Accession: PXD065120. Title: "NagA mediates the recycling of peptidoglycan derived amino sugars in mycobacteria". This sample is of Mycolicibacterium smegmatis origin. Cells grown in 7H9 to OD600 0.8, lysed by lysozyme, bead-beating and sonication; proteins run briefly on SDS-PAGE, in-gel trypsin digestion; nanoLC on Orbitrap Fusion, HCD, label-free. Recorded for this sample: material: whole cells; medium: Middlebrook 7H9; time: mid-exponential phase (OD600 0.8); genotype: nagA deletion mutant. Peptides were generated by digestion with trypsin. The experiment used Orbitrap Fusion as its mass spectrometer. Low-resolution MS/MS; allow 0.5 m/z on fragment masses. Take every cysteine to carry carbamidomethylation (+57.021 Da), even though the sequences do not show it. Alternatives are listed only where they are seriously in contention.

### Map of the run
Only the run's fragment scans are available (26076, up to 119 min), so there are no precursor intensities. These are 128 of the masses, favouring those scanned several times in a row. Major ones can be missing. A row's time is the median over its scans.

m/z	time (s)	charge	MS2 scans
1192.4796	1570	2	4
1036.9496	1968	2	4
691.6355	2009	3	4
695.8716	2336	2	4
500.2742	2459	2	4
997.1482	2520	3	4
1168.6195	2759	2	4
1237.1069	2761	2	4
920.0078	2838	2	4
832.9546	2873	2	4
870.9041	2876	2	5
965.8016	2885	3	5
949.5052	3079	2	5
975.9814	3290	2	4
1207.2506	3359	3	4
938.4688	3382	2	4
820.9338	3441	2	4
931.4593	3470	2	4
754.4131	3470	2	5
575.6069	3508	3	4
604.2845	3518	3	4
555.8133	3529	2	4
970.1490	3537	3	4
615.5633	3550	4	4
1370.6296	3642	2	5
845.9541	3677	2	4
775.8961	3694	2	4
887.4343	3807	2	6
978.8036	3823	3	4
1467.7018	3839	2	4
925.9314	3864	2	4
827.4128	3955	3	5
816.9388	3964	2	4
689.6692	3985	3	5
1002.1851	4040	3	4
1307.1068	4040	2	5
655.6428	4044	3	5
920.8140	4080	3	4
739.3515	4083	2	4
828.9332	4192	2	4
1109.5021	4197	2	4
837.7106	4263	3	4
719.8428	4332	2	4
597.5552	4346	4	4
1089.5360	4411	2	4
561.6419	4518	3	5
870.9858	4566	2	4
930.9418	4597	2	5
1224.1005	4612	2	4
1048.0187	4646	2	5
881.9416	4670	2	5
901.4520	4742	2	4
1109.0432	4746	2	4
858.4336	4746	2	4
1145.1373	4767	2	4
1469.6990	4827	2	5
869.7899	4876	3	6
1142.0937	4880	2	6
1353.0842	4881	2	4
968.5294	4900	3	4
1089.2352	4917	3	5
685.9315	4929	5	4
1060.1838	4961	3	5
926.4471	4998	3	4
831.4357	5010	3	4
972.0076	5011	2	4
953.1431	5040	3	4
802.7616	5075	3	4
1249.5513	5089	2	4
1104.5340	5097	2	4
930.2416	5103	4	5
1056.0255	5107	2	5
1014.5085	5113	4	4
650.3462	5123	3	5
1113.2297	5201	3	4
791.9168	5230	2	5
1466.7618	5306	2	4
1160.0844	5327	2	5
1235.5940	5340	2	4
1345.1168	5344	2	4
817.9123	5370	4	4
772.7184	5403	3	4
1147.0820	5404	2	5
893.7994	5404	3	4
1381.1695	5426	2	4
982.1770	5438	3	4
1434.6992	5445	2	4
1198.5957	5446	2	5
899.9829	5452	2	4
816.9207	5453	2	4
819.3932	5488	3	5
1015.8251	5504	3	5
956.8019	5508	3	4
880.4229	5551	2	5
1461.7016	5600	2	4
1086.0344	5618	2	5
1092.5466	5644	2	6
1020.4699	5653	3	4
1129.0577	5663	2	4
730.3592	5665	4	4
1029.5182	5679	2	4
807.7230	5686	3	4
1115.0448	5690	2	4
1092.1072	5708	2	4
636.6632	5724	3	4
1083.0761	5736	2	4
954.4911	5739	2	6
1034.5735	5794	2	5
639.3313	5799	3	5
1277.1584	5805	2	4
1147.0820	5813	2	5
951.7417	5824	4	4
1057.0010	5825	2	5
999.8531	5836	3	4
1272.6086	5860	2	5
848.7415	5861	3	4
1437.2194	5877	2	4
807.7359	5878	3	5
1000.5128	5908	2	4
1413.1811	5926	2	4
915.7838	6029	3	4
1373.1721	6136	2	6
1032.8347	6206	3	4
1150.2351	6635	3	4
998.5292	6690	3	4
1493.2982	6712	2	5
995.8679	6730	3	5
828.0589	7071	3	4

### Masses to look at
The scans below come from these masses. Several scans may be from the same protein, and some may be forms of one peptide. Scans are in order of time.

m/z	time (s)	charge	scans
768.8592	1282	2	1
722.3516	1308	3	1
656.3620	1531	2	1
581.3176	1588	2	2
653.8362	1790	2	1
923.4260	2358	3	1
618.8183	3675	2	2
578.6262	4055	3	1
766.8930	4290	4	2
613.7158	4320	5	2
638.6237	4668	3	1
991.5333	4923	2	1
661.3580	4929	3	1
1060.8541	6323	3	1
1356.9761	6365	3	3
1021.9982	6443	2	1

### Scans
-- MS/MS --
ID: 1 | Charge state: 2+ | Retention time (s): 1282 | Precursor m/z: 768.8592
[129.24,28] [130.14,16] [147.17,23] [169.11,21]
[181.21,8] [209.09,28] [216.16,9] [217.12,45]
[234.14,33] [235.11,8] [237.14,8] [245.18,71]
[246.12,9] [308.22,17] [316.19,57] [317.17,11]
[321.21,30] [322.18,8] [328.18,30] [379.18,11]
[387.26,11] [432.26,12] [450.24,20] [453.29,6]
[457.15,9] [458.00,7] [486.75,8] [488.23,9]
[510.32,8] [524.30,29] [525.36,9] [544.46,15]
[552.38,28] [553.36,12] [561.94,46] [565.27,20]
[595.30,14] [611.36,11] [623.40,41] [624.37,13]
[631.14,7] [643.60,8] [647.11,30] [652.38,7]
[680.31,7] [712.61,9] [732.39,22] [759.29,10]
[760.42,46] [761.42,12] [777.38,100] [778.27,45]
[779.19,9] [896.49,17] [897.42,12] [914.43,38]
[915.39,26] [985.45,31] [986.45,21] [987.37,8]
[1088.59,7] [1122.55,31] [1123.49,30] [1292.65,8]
Suggested sequence: LMAVHAHPDDESSK (secure)
Annotated peaks: y1-H2O = 129.24; y1 = 147.17; y2-H2O = 216.16; a2 = 217.12; y2 = 234.14; b2 = 245.18; b3 = 316.19; y3 = 321.21; a4 = 387.26; y4-H2O = 432.26; y4 = 450.24; b9++ = 486.75; a5 = 524.30; b10++ = 544.46; b5 = 552.38; b5 isotope = 553.36; y10++ = 561.94; y5 = 565.27; a6 = 595.30; y11++ = 611.36; b6 = 623.40; b6 isotope = 624.37; y12++ = 647.11; b12++ = 652.38; y6 = 680.31; y13++ = 712.61; y7 = 777.38; y7 isotope = 778.27; y8-H2O = 896.49; y8 = 914.43; y8 isotope = 915.39; y9 = 985.45; y9 isotope = 986.45; y10 = 1122.55; y12 = 1292.65

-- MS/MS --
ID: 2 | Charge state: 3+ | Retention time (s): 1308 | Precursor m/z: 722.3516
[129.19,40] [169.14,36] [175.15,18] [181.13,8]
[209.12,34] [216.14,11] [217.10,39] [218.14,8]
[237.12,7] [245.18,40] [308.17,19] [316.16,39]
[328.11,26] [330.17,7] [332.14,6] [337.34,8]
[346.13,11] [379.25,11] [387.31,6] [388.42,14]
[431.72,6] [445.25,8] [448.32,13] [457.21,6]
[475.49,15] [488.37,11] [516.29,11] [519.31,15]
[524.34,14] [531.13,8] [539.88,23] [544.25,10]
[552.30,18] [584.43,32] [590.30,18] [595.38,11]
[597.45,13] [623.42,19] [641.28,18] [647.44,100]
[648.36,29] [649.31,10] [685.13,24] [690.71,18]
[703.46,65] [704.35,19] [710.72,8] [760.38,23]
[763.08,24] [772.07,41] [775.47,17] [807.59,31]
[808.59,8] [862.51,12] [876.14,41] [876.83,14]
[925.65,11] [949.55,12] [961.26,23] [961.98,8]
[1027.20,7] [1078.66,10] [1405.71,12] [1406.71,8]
Against scan 1, the neutral mass is about 628.33 Da heavier. Shared peaks include that scan's b2, b3, b5, b6 and b10++. Shifted by that mass: that scan's y1 to 775.47 (y8 here), y2 to 862.51 (y9 here), y3 to 949.55 (y10 here), y4 to 1078.66 (y11 here), y7 to 1405.71 (y14 here).
Suggested sequence: LMAVHAHPDDESSKGAATTAR (secure)
Annotated peaks: y1 = 175.15; a2 = 217.10; b2 = 245.18; b3 = 316.16; y3-NH3 = 330.17; a4 = 387.31; y8++ = 388.42; y9++ = 431.72; y4 = 448.32; y10++ = 475.49; y5 = 519.31; a5 = 524.34; y11++ = 539.88; b10++ = 544.25; b5 = 552.30; y17+++ = 584.43; y6 = 590.30; a6 = 595.38; y12++ = 597.45; b6 = 623.42; y7 = 647.44; y7 isotope = 648.36; y14++ = 703.46; b7 = 760.38; y15-H2O++ = 763.08; y15++ = 772.07; y8 = 775.47; y16++ = 807.59; y9 = 862.51; y17++ = 876.14; y18++ = 925.65; y10 = 949.55; y19++ = 961.26; y11 = 1078.66; y14 = 1405.71; y14 isotope = 1406.71

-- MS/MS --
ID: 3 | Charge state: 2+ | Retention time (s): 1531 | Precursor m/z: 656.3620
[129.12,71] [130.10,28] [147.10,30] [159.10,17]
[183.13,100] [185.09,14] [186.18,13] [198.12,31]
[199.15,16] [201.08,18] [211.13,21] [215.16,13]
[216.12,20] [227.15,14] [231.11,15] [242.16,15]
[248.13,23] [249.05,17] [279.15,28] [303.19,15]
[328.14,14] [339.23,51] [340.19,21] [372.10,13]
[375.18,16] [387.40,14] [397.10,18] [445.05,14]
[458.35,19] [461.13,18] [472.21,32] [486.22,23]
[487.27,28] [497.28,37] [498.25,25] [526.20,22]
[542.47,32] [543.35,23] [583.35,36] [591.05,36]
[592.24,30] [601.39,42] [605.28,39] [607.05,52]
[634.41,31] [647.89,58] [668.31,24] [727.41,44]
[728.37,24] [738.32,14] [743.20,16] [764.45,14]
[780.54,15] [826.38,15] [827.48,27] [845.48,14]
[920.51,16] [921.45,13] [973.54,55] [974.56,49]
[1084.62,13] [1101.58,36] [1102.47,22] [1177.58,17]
Suggested sequence: PLQFVTEGHRK (secure)
Annotated peaks: y1-H2O = 129.12; y1 = 147.10; a2 = 183.13; b2 = 211.13; y2 = 303.19; b3 = 339.23; a4 = 458.35; b4 = 486.22; y8++ = 487.27; y4 = 497.28; b10++ = 583.35; b6-H2O = 668.31; y6 = 727.41; y6 isotope = 728.37; y7 = 826.38; y8 = 973.54; y9 = 1101.58; y9 isotope = 1102.47

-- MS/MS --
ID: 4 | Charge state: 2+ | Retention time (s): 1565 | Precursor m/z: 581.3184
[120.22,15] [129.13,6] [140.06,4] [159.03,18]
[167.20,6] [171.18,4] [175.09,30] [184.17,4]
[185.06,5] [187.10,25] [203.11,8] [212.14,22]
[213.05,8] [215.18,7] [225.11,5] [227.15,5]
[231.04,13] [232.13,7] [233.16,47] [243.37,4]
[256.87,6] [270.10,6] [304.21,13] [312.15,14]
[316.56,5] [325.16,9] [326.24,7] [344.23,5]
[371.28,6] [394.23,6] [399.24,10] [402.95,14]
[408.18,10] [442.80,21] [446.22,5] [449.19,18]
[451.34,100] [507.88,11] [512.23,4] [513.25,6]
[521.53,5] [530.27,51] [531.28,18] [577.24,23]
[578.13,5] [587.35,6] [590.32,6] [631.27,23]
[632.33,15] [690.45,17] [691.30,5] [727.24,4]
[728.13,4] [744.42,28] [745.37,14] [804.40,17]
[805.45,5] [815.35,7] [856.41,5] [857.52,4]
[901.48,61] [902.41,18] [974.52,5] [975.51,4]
Suggested sequence: VMVVTLTGGER (probable)
Annotated peaks: y1 = 175.09; a2 = 203.11; b2 = 231.04; y2 = 304.21; b3-H2O = 312.15; y3-NH3 = 344.23; b5-H2O = 512.23; b5 = 530.27; b5 isotope = 531.28; y6 = 632.33; b7 = 744.42; b7 isotope = 745.37; y8-NH3 = 815.35

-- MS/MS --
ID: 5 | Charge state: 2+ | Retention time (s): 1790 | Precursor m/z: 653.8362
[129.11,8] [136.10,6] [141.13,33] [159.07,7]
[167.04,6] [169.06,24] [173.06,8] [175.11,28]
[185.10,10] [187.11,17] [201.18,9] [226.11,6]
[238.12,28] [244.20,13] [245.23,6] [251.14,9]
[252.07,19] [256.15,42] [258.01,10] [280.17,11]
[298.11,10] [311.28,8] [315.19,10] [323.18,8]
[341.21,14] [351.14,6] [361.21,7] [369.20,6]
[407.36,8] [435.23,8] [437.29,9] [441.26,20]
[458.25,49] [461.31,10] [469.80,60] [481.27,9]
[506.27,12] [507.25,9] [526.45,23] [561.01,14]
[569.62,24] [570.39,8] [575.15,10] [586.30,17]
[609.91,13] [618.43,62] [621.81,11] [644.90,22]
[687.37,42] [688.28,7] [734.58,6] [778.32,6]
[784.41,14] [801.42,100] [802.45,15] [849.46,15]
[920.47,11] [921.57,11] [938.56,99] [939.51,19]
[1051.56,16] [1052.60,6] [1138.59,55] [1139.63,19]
Suggested sequence: APSLHNTQPWR (secure)
Annotated peaks: a2 = 141.13; imm. W = 159.07; b2 = 169.06; y1 = 175.11; b3-H2O = 238.12; b3 = 256.15; a4 = 341.21; b4-H2O = 351.14; y2 = 361.21; b4 = 369.20; y3-NH3 = 441.26; y3 = 458.25; y7++ = 469.80; b5 = 506.27; y8++ = 526.45; y4 = 586.30; y10++ = 618.43; prec-H2O++ = 644.90; y5 = 687.37; y5 isotope = 688.28; y6-NH3 = 784.41; y6 = 801.42; y6 isotope = 802.45; b8 = 849.46; y7-H2O = 920.47; y7 = 938.56; y7 isotope = 939.51; y8 = 1051.56; y8 isotope = 1052.60; y9 = 1138.59; y9 isotope = 1139.63

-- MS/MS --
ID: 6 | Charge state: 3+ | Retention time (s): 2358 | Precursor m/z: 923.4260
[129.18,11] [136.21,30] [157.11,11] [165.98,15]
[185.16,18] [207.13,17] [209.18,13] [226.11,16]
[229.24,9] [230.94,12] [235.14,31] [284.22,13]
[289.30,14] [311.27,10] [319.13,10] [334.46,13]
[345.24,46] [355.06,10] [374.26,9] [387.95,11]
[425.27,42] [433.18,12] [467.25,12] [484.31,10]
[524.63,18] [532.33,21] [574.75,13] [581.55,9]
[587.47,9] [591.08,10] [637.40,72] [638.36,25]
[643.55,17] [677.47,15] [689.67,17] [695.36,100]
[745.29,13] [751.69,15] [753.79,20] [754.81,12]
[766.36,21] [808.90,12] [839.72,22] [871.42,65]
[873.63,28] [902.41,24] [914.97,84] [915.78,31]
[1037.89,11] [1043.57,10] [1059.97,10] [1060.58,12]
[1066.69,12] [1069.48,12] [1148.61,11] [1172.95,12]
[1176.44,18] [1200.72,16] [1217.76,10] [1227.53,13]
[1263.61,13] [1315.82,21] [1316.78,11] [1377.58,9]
Suggested sequence: EFRPHVMTTYDENGGYPHPDHIR (secure)
Annotated peaks: imm. Y = 136.21; y1-H2O = 157.11; y5++ = 319.13; b5++ = 334.46; y6++ = 387.95; y3 = 425.27; b3 = 433.18; y10++ = 574.75; y15+++ = 591.08; y5 = 637.40; y5 isotope = 638.36; b11++ = 689.67; y13++ or b12++ = 753.79; b6 = 766.36; b14++ = 839.72; y7 = 871.42; b18++ = 1066.69; y10 = 1148.61; b20++ = 1172.95; b11 = 1377.58

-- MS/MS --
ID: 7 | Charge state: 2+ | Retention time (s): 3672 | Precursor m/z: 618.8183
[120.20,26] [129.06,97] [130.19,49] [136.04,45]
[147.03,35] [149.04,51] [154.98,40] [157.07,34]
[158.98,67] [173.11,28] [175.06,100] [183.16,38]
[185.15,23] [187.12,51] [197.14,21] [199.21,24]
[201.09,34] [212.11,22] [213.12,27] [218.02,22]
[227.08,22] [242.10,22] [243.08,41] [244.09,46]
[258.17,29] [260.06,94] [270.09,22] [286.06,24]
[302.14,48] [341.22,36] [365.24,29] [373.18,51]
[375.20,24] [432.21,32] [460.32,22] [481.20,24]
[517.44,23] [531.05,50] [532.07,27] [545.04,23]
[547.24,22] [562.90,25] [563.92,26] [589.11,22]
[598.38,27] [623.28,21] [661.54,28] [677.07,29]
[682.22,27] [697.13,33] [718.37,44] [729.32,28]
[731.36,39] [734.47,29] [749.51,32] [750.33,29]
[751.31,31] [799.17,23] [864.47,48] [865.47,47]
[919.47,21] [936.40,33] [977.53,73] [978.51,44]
Suggested sequence: MQLLQEEFAK (secure)
Annotated peaks: imm. F = 120.20; y1-H2O = 129.06; y1 = 147.03; y2 = 218.02; b2-H2O = 242.10; b2-NH3 = 243.08; b2 = 260.06; y3 = 365.24; b3 = 373.18; y5 = 623.28; y6 = 751.31; y7 = 864.47; y8 = 977.53; y8 isotope = 978.51

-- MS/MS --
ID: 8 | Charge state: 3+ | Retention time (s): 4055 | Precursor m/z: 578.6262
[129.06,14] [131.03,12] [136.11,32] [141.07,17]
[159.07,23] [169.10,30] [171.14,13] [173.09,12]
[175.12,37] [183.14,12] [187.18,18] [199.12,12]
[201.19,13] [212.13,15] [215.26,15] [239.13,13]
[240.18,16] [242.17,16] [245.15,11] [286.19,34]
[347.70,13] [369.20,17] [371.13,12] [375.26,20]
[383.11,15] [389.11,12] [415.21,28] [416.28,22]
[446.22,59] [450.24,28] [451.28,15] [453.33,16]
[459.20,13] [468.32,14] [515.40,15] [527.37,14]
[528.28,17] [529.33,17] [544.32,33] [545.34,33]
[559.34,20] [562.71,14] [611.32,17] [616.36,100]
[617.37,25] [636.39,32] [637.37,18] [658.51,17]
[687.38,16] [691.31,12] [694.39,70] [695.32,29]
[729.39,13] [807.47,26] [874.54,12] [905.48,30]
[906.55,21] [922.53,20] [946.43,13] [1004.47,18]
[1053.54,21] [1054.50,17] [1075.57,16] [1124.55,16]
Suggested sequence: GDILNPAMDLPEVHGR (secure)
Annotated peaks: b2 = 173.09; y1 = 175.12; b3 = 286.19; y6++ = 347.70; y3 = 369.20; y12+++ = 446.22; y4-H2O = 450.24; y4 = 468.32; y9++ = 527.37; y10++ = 562.71; y11++ = 611.32; y6 = 694.39; y6 isotope = 695.32; y7 = 807.47; y8-NH3 = 905.48; y8-NH3 isotope = 906.55; y8 = 922.53; y9 = 1053.54; y9 isotope = 1054.50; y10 = 1124.55

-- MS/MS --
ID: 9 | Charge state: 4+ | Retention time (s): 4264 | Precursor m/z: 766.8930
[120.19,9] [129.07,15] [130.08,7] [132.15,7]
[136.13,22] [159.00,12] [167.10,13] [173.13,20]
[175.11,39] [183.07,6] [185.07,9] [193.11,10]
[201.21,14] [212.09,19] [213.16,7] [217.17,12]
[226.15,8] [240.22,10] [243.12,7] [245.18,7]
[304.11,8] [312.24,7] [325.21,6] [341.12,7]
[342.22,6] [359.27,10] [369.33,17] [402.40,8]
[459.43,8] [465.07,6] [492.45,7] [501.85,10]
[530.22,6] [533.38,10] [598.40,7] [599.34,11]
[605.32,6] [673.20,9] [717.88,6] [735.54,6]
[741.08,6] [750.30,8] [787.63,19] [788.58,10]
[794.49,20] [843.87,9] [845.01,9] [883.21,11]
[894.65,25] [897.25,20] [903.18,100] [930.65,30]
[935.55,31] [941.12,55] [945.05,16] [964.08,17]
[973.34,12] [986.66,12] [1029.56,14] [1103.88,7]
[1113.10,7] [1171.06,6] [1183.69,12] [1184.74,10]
Suggested sequence: FPNPNDRDHLATLSFRPLQFVTEGHR (secure)
Annotated peaks: imm. F = 120.19; y1 = 175.11; a2 = 217.17; b2 = 245.18; y2 = 312.24; b3-H2O = 341.12; b3 = 359.27; y3 = 369.33; y5 = 599.34; y13++ = 787.63; y20+++ = 794.49; y14++ = 843.87; y15++ = 894.65; y23+++ = 903.18; y24+++ = 941.12; y8 or y25+++ = 973.34; y17++ = 986.66; y10 = 1183.69; y10 isotope = 1184.74

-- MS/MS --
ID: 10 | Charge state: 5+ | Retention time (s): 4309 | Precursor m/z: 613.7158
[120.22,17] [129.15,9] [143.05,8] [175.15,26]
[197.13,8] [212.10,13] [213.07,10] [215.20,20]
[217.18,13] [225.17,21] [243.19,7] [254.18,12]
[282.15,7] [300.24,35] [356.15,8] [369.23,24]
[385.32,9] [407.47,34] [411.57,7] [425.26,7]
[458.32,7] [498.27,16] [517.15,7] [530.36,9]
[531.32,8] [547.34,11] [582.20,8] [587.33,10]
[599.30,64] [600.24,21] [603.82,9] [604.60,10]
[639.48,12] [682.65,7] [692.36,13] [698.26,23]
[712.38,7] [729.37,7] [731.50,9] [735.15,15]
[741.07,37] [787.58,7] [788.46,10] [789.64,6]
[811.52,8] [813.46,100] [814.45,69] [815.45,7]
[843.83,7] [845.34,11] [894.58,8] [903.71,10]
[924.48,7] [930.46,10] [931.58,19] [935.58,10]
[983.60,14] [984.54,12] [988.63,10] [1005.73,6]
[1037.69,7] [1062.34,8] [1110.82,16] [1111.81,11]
The same neutral mass as scan 9, in a different charge state. Recurring here: that scan's y1, y3, y5, y13++, y14++ and y15++.
Suggested sequence: FPNPNDRDHLATLSFRPLQFVTEGHR (probable)
Annotated peaks: y1 = 175.15; a2 = 217.18; y5++ = 300.24; y3 = 369.23; y4 = 498.27; b9++ = 547.34; y5-NH3 = 582.20; y5 = 599.30; y5 isotope = 600.24; b10++ = 603.82; b11++ = 639.48; y6 or b18+++ = 698.26; b19+++ = 741.07; y13++ = 787.58; a7 = 813.46; y14++ = 843.83; y7 = 845.34; y15++ = 894.58; y16++ = 930.46; b18-H2O++ = 1037.69; b19++ = 1110.82

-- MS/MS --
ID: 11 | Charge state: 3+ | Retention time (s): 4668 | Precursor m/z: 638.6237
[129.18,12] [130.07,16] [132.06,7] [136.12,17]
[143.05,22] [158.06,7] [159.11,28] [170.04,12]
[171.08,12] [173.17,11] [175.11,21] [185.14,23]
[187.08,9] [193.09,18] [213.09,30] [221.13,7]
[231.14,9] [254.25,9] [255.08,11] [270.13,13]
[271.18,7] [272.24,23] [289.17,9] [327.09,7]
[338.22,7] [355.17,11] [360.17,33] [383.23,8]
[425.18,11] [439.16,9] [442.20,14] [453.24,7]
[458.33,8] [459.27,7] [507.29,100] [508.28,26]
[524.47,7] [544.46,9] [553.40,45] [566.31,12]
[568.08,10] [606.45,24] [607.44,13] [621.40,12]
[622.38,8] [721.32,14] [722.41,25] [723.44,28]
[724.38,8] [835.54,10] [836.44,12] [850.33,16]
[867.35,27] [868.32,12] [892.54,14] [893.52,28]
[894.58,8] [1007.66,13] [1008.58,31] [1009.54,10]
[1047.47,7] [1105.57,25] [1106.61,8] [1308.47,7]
Suggested sequence: WLEHWDPDNDVFANR (secure)
Annotated peaks: y1-NH3 = 158.06; imm. W = 159.11; y1 = 175.11; y4++ = 254.25; y2 = 289.17; y3 = 360.17; y4 = 507.29; y4 isotope = 508.28; y9++ = 524.47; b4 = 566.31; y5 = 606.45; y6 = 721.32; b6 = 867.35; b6 isotope = 868.32; y9 = 1047.47; b10 = 1308.47

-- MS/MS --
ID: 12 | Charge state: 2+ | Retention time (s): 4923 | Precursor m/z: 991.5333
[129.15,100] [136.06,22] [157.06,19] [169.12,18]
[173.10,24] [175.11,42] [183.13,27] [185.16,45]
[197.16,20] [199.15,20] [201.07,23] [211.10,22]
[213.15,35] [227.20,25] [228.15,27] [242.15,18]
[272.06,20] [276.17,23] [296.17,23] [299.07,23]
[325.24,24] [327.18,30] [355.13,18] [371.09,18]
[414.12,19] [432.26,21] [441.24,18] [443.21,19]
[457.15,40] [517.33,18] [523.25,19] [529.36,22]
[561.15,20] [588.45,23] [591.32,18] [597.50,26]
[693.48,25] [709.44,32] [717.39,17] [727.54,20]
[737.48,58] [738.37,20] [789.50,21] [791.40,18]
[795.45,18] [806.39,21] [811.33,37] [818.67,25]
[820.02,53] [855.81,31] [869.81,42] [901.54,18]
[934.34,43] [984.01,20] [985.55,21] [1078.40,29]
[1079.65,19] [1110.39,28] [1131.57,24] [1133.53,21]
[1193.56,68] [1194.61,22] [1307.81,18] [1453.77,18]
Suggested sequence: ARVPVTLPEDDLFKGVEP (secure)
Annotated peaks: b2-NH3 = 211.10; b2 = 228.15; a3 = 299.07; b3 = 327.18; b5 = 523.25; y5 = 529.36; b11++ = 597.50; a7 = 709.44; b13++ = 727.54; b7 = 737.48; b7 isotope = 738.37; y7 = 789.50; b14++ = 791.40; b15++ = 820.02; b11 = 1193.56; b11 isotope = 1194.61; b13 = 1453.77

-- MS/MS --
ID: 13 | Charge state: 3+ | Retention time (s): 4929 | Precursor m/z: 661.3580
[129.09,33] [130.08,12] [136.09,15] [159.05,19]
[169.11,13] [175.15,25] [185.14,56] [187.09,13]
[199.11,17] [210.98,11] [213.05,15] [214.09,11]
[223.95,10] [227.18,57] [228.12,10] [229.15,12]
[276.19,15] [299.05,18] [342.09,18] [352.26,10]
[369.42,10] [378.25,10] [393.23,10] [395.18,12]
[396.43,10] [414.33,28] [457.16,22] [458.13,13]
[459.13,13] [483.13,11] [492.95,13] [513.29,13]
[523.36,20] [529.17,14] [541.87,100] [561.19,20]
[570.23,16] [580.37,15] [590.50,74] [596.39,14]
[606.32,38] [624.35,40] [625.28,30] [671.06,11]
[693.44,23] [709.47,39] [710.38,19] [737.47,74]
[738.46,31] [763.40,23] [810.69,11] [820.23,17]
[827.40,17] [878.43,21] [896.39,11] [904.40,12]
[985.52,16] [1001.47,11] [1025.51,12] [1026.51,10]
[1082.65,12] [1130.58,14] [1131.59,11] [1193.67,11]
The same neutral mass as scan 12, at another charge and at about the same time. Shared peaks include that scan's b5, b7, b11, b15++ and y5.
Suggested sequence: ARVPVTLPEDDLFKGVEP (secure)
Annotated peaks: b7++ = 369.42; b5 = 523.36; y5 = 529.17; b6-H2O = 606.32; b6 = 624.35; a7 = 709.47; b7 = 737.47; b7 isotope = 738.46; b15++ = 820.23; y16++ = 878.43; y8 = 904.40; b11 = 1193.67

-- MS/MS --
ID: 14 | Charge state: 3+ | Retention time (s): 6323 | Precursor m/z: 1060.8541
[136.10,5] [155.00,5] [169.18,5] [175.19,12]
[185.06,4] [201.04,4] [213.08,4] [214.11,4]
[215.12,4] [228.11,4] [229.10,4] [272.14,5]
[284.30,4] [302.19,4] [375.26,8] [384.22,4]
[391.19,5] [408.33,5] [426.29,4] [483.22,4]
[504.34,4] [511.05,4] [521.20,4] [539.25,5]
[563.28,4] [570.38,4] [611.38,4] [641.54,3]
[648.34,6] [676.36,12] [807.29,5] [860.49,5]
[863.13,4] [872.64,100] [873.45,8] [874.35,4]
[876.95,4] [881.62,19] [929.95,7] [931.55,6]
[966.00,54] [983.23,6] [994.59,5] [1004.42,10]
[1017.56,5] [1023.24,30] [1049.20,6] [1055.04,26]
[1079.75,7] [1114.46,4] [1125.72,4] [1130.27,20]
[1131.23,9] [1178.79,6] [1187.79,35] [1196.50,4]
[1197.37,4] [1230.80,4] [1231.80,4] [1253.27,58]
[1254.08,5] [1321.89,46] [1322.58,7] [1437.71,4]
Suggested sequence: LGDGPVHMDTLGEDVREEVAEAAALTESLR (secure)
Annotated peaks: y1 = 175.19; y3 = 375.26; y4 = 504.34; b6-H2O = 521.20; b6 = 539.25; a7 = 648.34; b7 = 676.36; b8 = 807.29; y8 = 860.49; y16++ = 872.64; y24+++ = 881.62; y17++ = 929.95; y9 = 931.55; y27+++ = 966.00; y18++ = 994.59; y28+++ = 1004.42; y19++ or y29+++ = 1023.24; prec-H2O+++ = 1055.04; y20++ = 1079.75; b21++ = 1125.72; y21++ = 1130.27; y22++ = 1187.79; b23++ = 1196.50; y12 = 1230.80; y23++ = 1253.27; y24++ = 1321.89; b13 = 1322.58; b14 = 1437.71

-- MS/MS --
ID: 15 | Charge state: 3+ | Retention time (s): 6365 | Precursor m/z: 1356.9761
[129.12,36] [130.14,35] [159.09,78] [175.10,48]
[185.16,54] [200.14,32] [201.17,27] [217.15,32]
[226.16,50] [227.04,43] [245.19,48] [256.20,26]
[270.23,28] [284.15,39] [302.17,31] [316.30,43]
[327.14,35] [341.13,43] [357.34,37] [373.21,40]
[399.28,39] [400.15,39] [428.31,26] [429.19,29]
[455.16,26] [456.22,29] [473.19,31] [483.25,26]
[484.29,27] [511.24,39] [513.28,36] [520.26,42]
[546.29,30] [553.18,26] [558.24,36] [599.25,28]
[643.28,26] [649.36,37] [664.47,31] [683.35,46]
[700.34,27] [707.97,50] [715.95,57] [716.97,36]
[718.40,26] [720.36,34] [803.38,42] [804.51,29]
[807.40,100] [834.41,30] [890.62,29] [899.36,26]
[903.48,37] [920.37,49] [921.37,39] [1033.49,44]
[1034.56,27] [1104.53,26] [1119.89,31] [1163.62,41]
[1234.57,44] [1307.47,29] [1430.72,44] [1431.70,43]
Suggested sequence: LYDAAYHSELAWWTTPFATEDGIPQTALISAEESER (probable)
Annotated peaks: imm. W = 159.09; y1 = 175.10; y4 = 520.26; y10++ = 553.18; y5 = 649.36; y13++ = 715.95; y6 = 720.36; y7 = 807.40; b7 = 834.41; y8 = 920.37; y9 = 1033.49; y9 isotope = 1034.56; y10 = 1104.53; b10 = 1163.62; b11 = 1234.57; y13 = 1430.72; y13 isotope = 1431.70

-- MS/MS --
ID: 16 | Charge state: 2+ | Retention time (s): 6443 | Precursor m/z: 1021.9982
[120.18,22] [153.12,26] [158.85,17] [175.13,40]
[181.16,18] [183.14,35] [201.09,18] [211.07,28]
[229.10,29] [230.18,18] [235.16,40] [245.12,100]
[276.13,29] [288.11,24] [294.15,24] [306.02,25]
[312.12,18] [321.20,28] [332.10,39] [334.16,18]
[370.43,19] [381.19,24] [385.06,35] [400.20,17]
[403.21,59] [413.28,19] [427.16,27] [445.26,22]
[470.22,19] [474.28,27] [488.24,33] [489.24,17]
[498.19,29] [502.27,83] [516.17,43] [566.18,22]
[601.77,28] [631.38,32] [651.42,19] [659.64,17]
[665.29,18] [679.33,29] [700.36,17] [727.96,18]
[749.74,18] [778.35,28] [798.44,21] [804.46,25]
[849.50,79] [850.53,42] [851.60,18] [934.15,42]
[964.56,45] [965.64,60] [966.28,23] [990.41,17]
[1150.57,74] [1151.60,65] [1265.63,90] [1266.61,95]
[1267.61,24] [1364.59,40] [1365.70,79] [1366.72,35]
Suggested sequence: LPM[Oxidation]SAYVDWDAFETLLR (secure)
Annotated peaks: imm. F = 120.18; y1 = 175.13; a2 = 183.14; b2 = 211.07; y2 = 288.11; b4-H2O = 427.16; b4 = 445.26; a5 = 488.24; b5-H2O = 498.19; y4 = 502.27; b5 = 516.17; y5 = 631.38; a6 = 651.42; b6 = 679.33; b7 or y6 = 778.35; y7 = 849.50; y7 isotope = 850.53; y8 = 964.56; y16++ = 965.64; y9 = 1150.57; y9 isotope = 1151.60; y10 = 1265.63; y11 = 1364.59

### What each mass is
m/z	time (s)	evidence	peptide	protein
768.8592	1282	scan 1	LMAVHAHPDDESSK	mca
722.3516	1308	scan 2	LMAVHAHPDDESSKGAATTAR	mca
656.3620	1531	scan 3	PLQFVTEGHRK	NAD(P)H nitroreductase acg (I7G751)
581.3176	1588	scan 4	VMVVTLTGGER	mca
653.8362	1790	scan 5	APSLHNTQPWR	NAD(P)H nitroreductase acg (I7G751)
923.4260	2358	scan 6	EFRPHVMTTYDENGGYPHPDHIR	mca
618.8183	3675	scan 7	MQLLQEEFAK	mca
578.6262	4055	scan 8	GDILNPAMDLPEVHGR	mca
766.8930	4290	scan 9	FPNPNDRDHLATLSFRPLQFVTEGHR	NAD(P)H nitroreductase acg (I7G751)
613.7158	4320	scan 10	FPNPNDRDHLATLSFRPLQFVTEGHR	NAD(P)H nitroreductase acg (I7G751)
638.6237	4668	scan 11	WLEHWDPDNDVFANR	mca
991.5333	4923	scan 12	ARVPVTLPEDDLFKGVEP	mca
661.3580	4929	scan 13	ARVPVTLPEDDLFKGVEP	mca
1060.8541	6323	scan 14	LGDGPVHMDTLGEDVREEVAEAAALTESLR	NAD(P)H nitroreductase acg (I7G751)
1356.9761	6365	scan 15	LYDAAYHSELAWWTTPFATEDGIPQTALISAEESER	NAD(P)H nitroreductase acg (I7G751)
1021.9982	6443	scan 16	LPM[Oxidation]SAYVDWDAFETLLR	NAD(P)H nitroreductase acg (I7G751)

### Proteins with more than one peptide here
- Scans 1, 2, 4, 6, 7, 8, 11, 12 and 13: 8 peptides of Mycothiol S-conjugate amidase (mca, A0R2W9). These scans cover residues 6-26, 34-60, 122-144, 185-194, 204-218 and 271-288 of its 288 residues.
- Scans 3, 5, 9, 10, 14, 15 and 16: 6 peptides of NAD(P)H nitroreductase acg (MSMEI_5108, I7G751). These scans cover residues 21-31, 86-112, 125-141 and 144-209 of its 329 residues.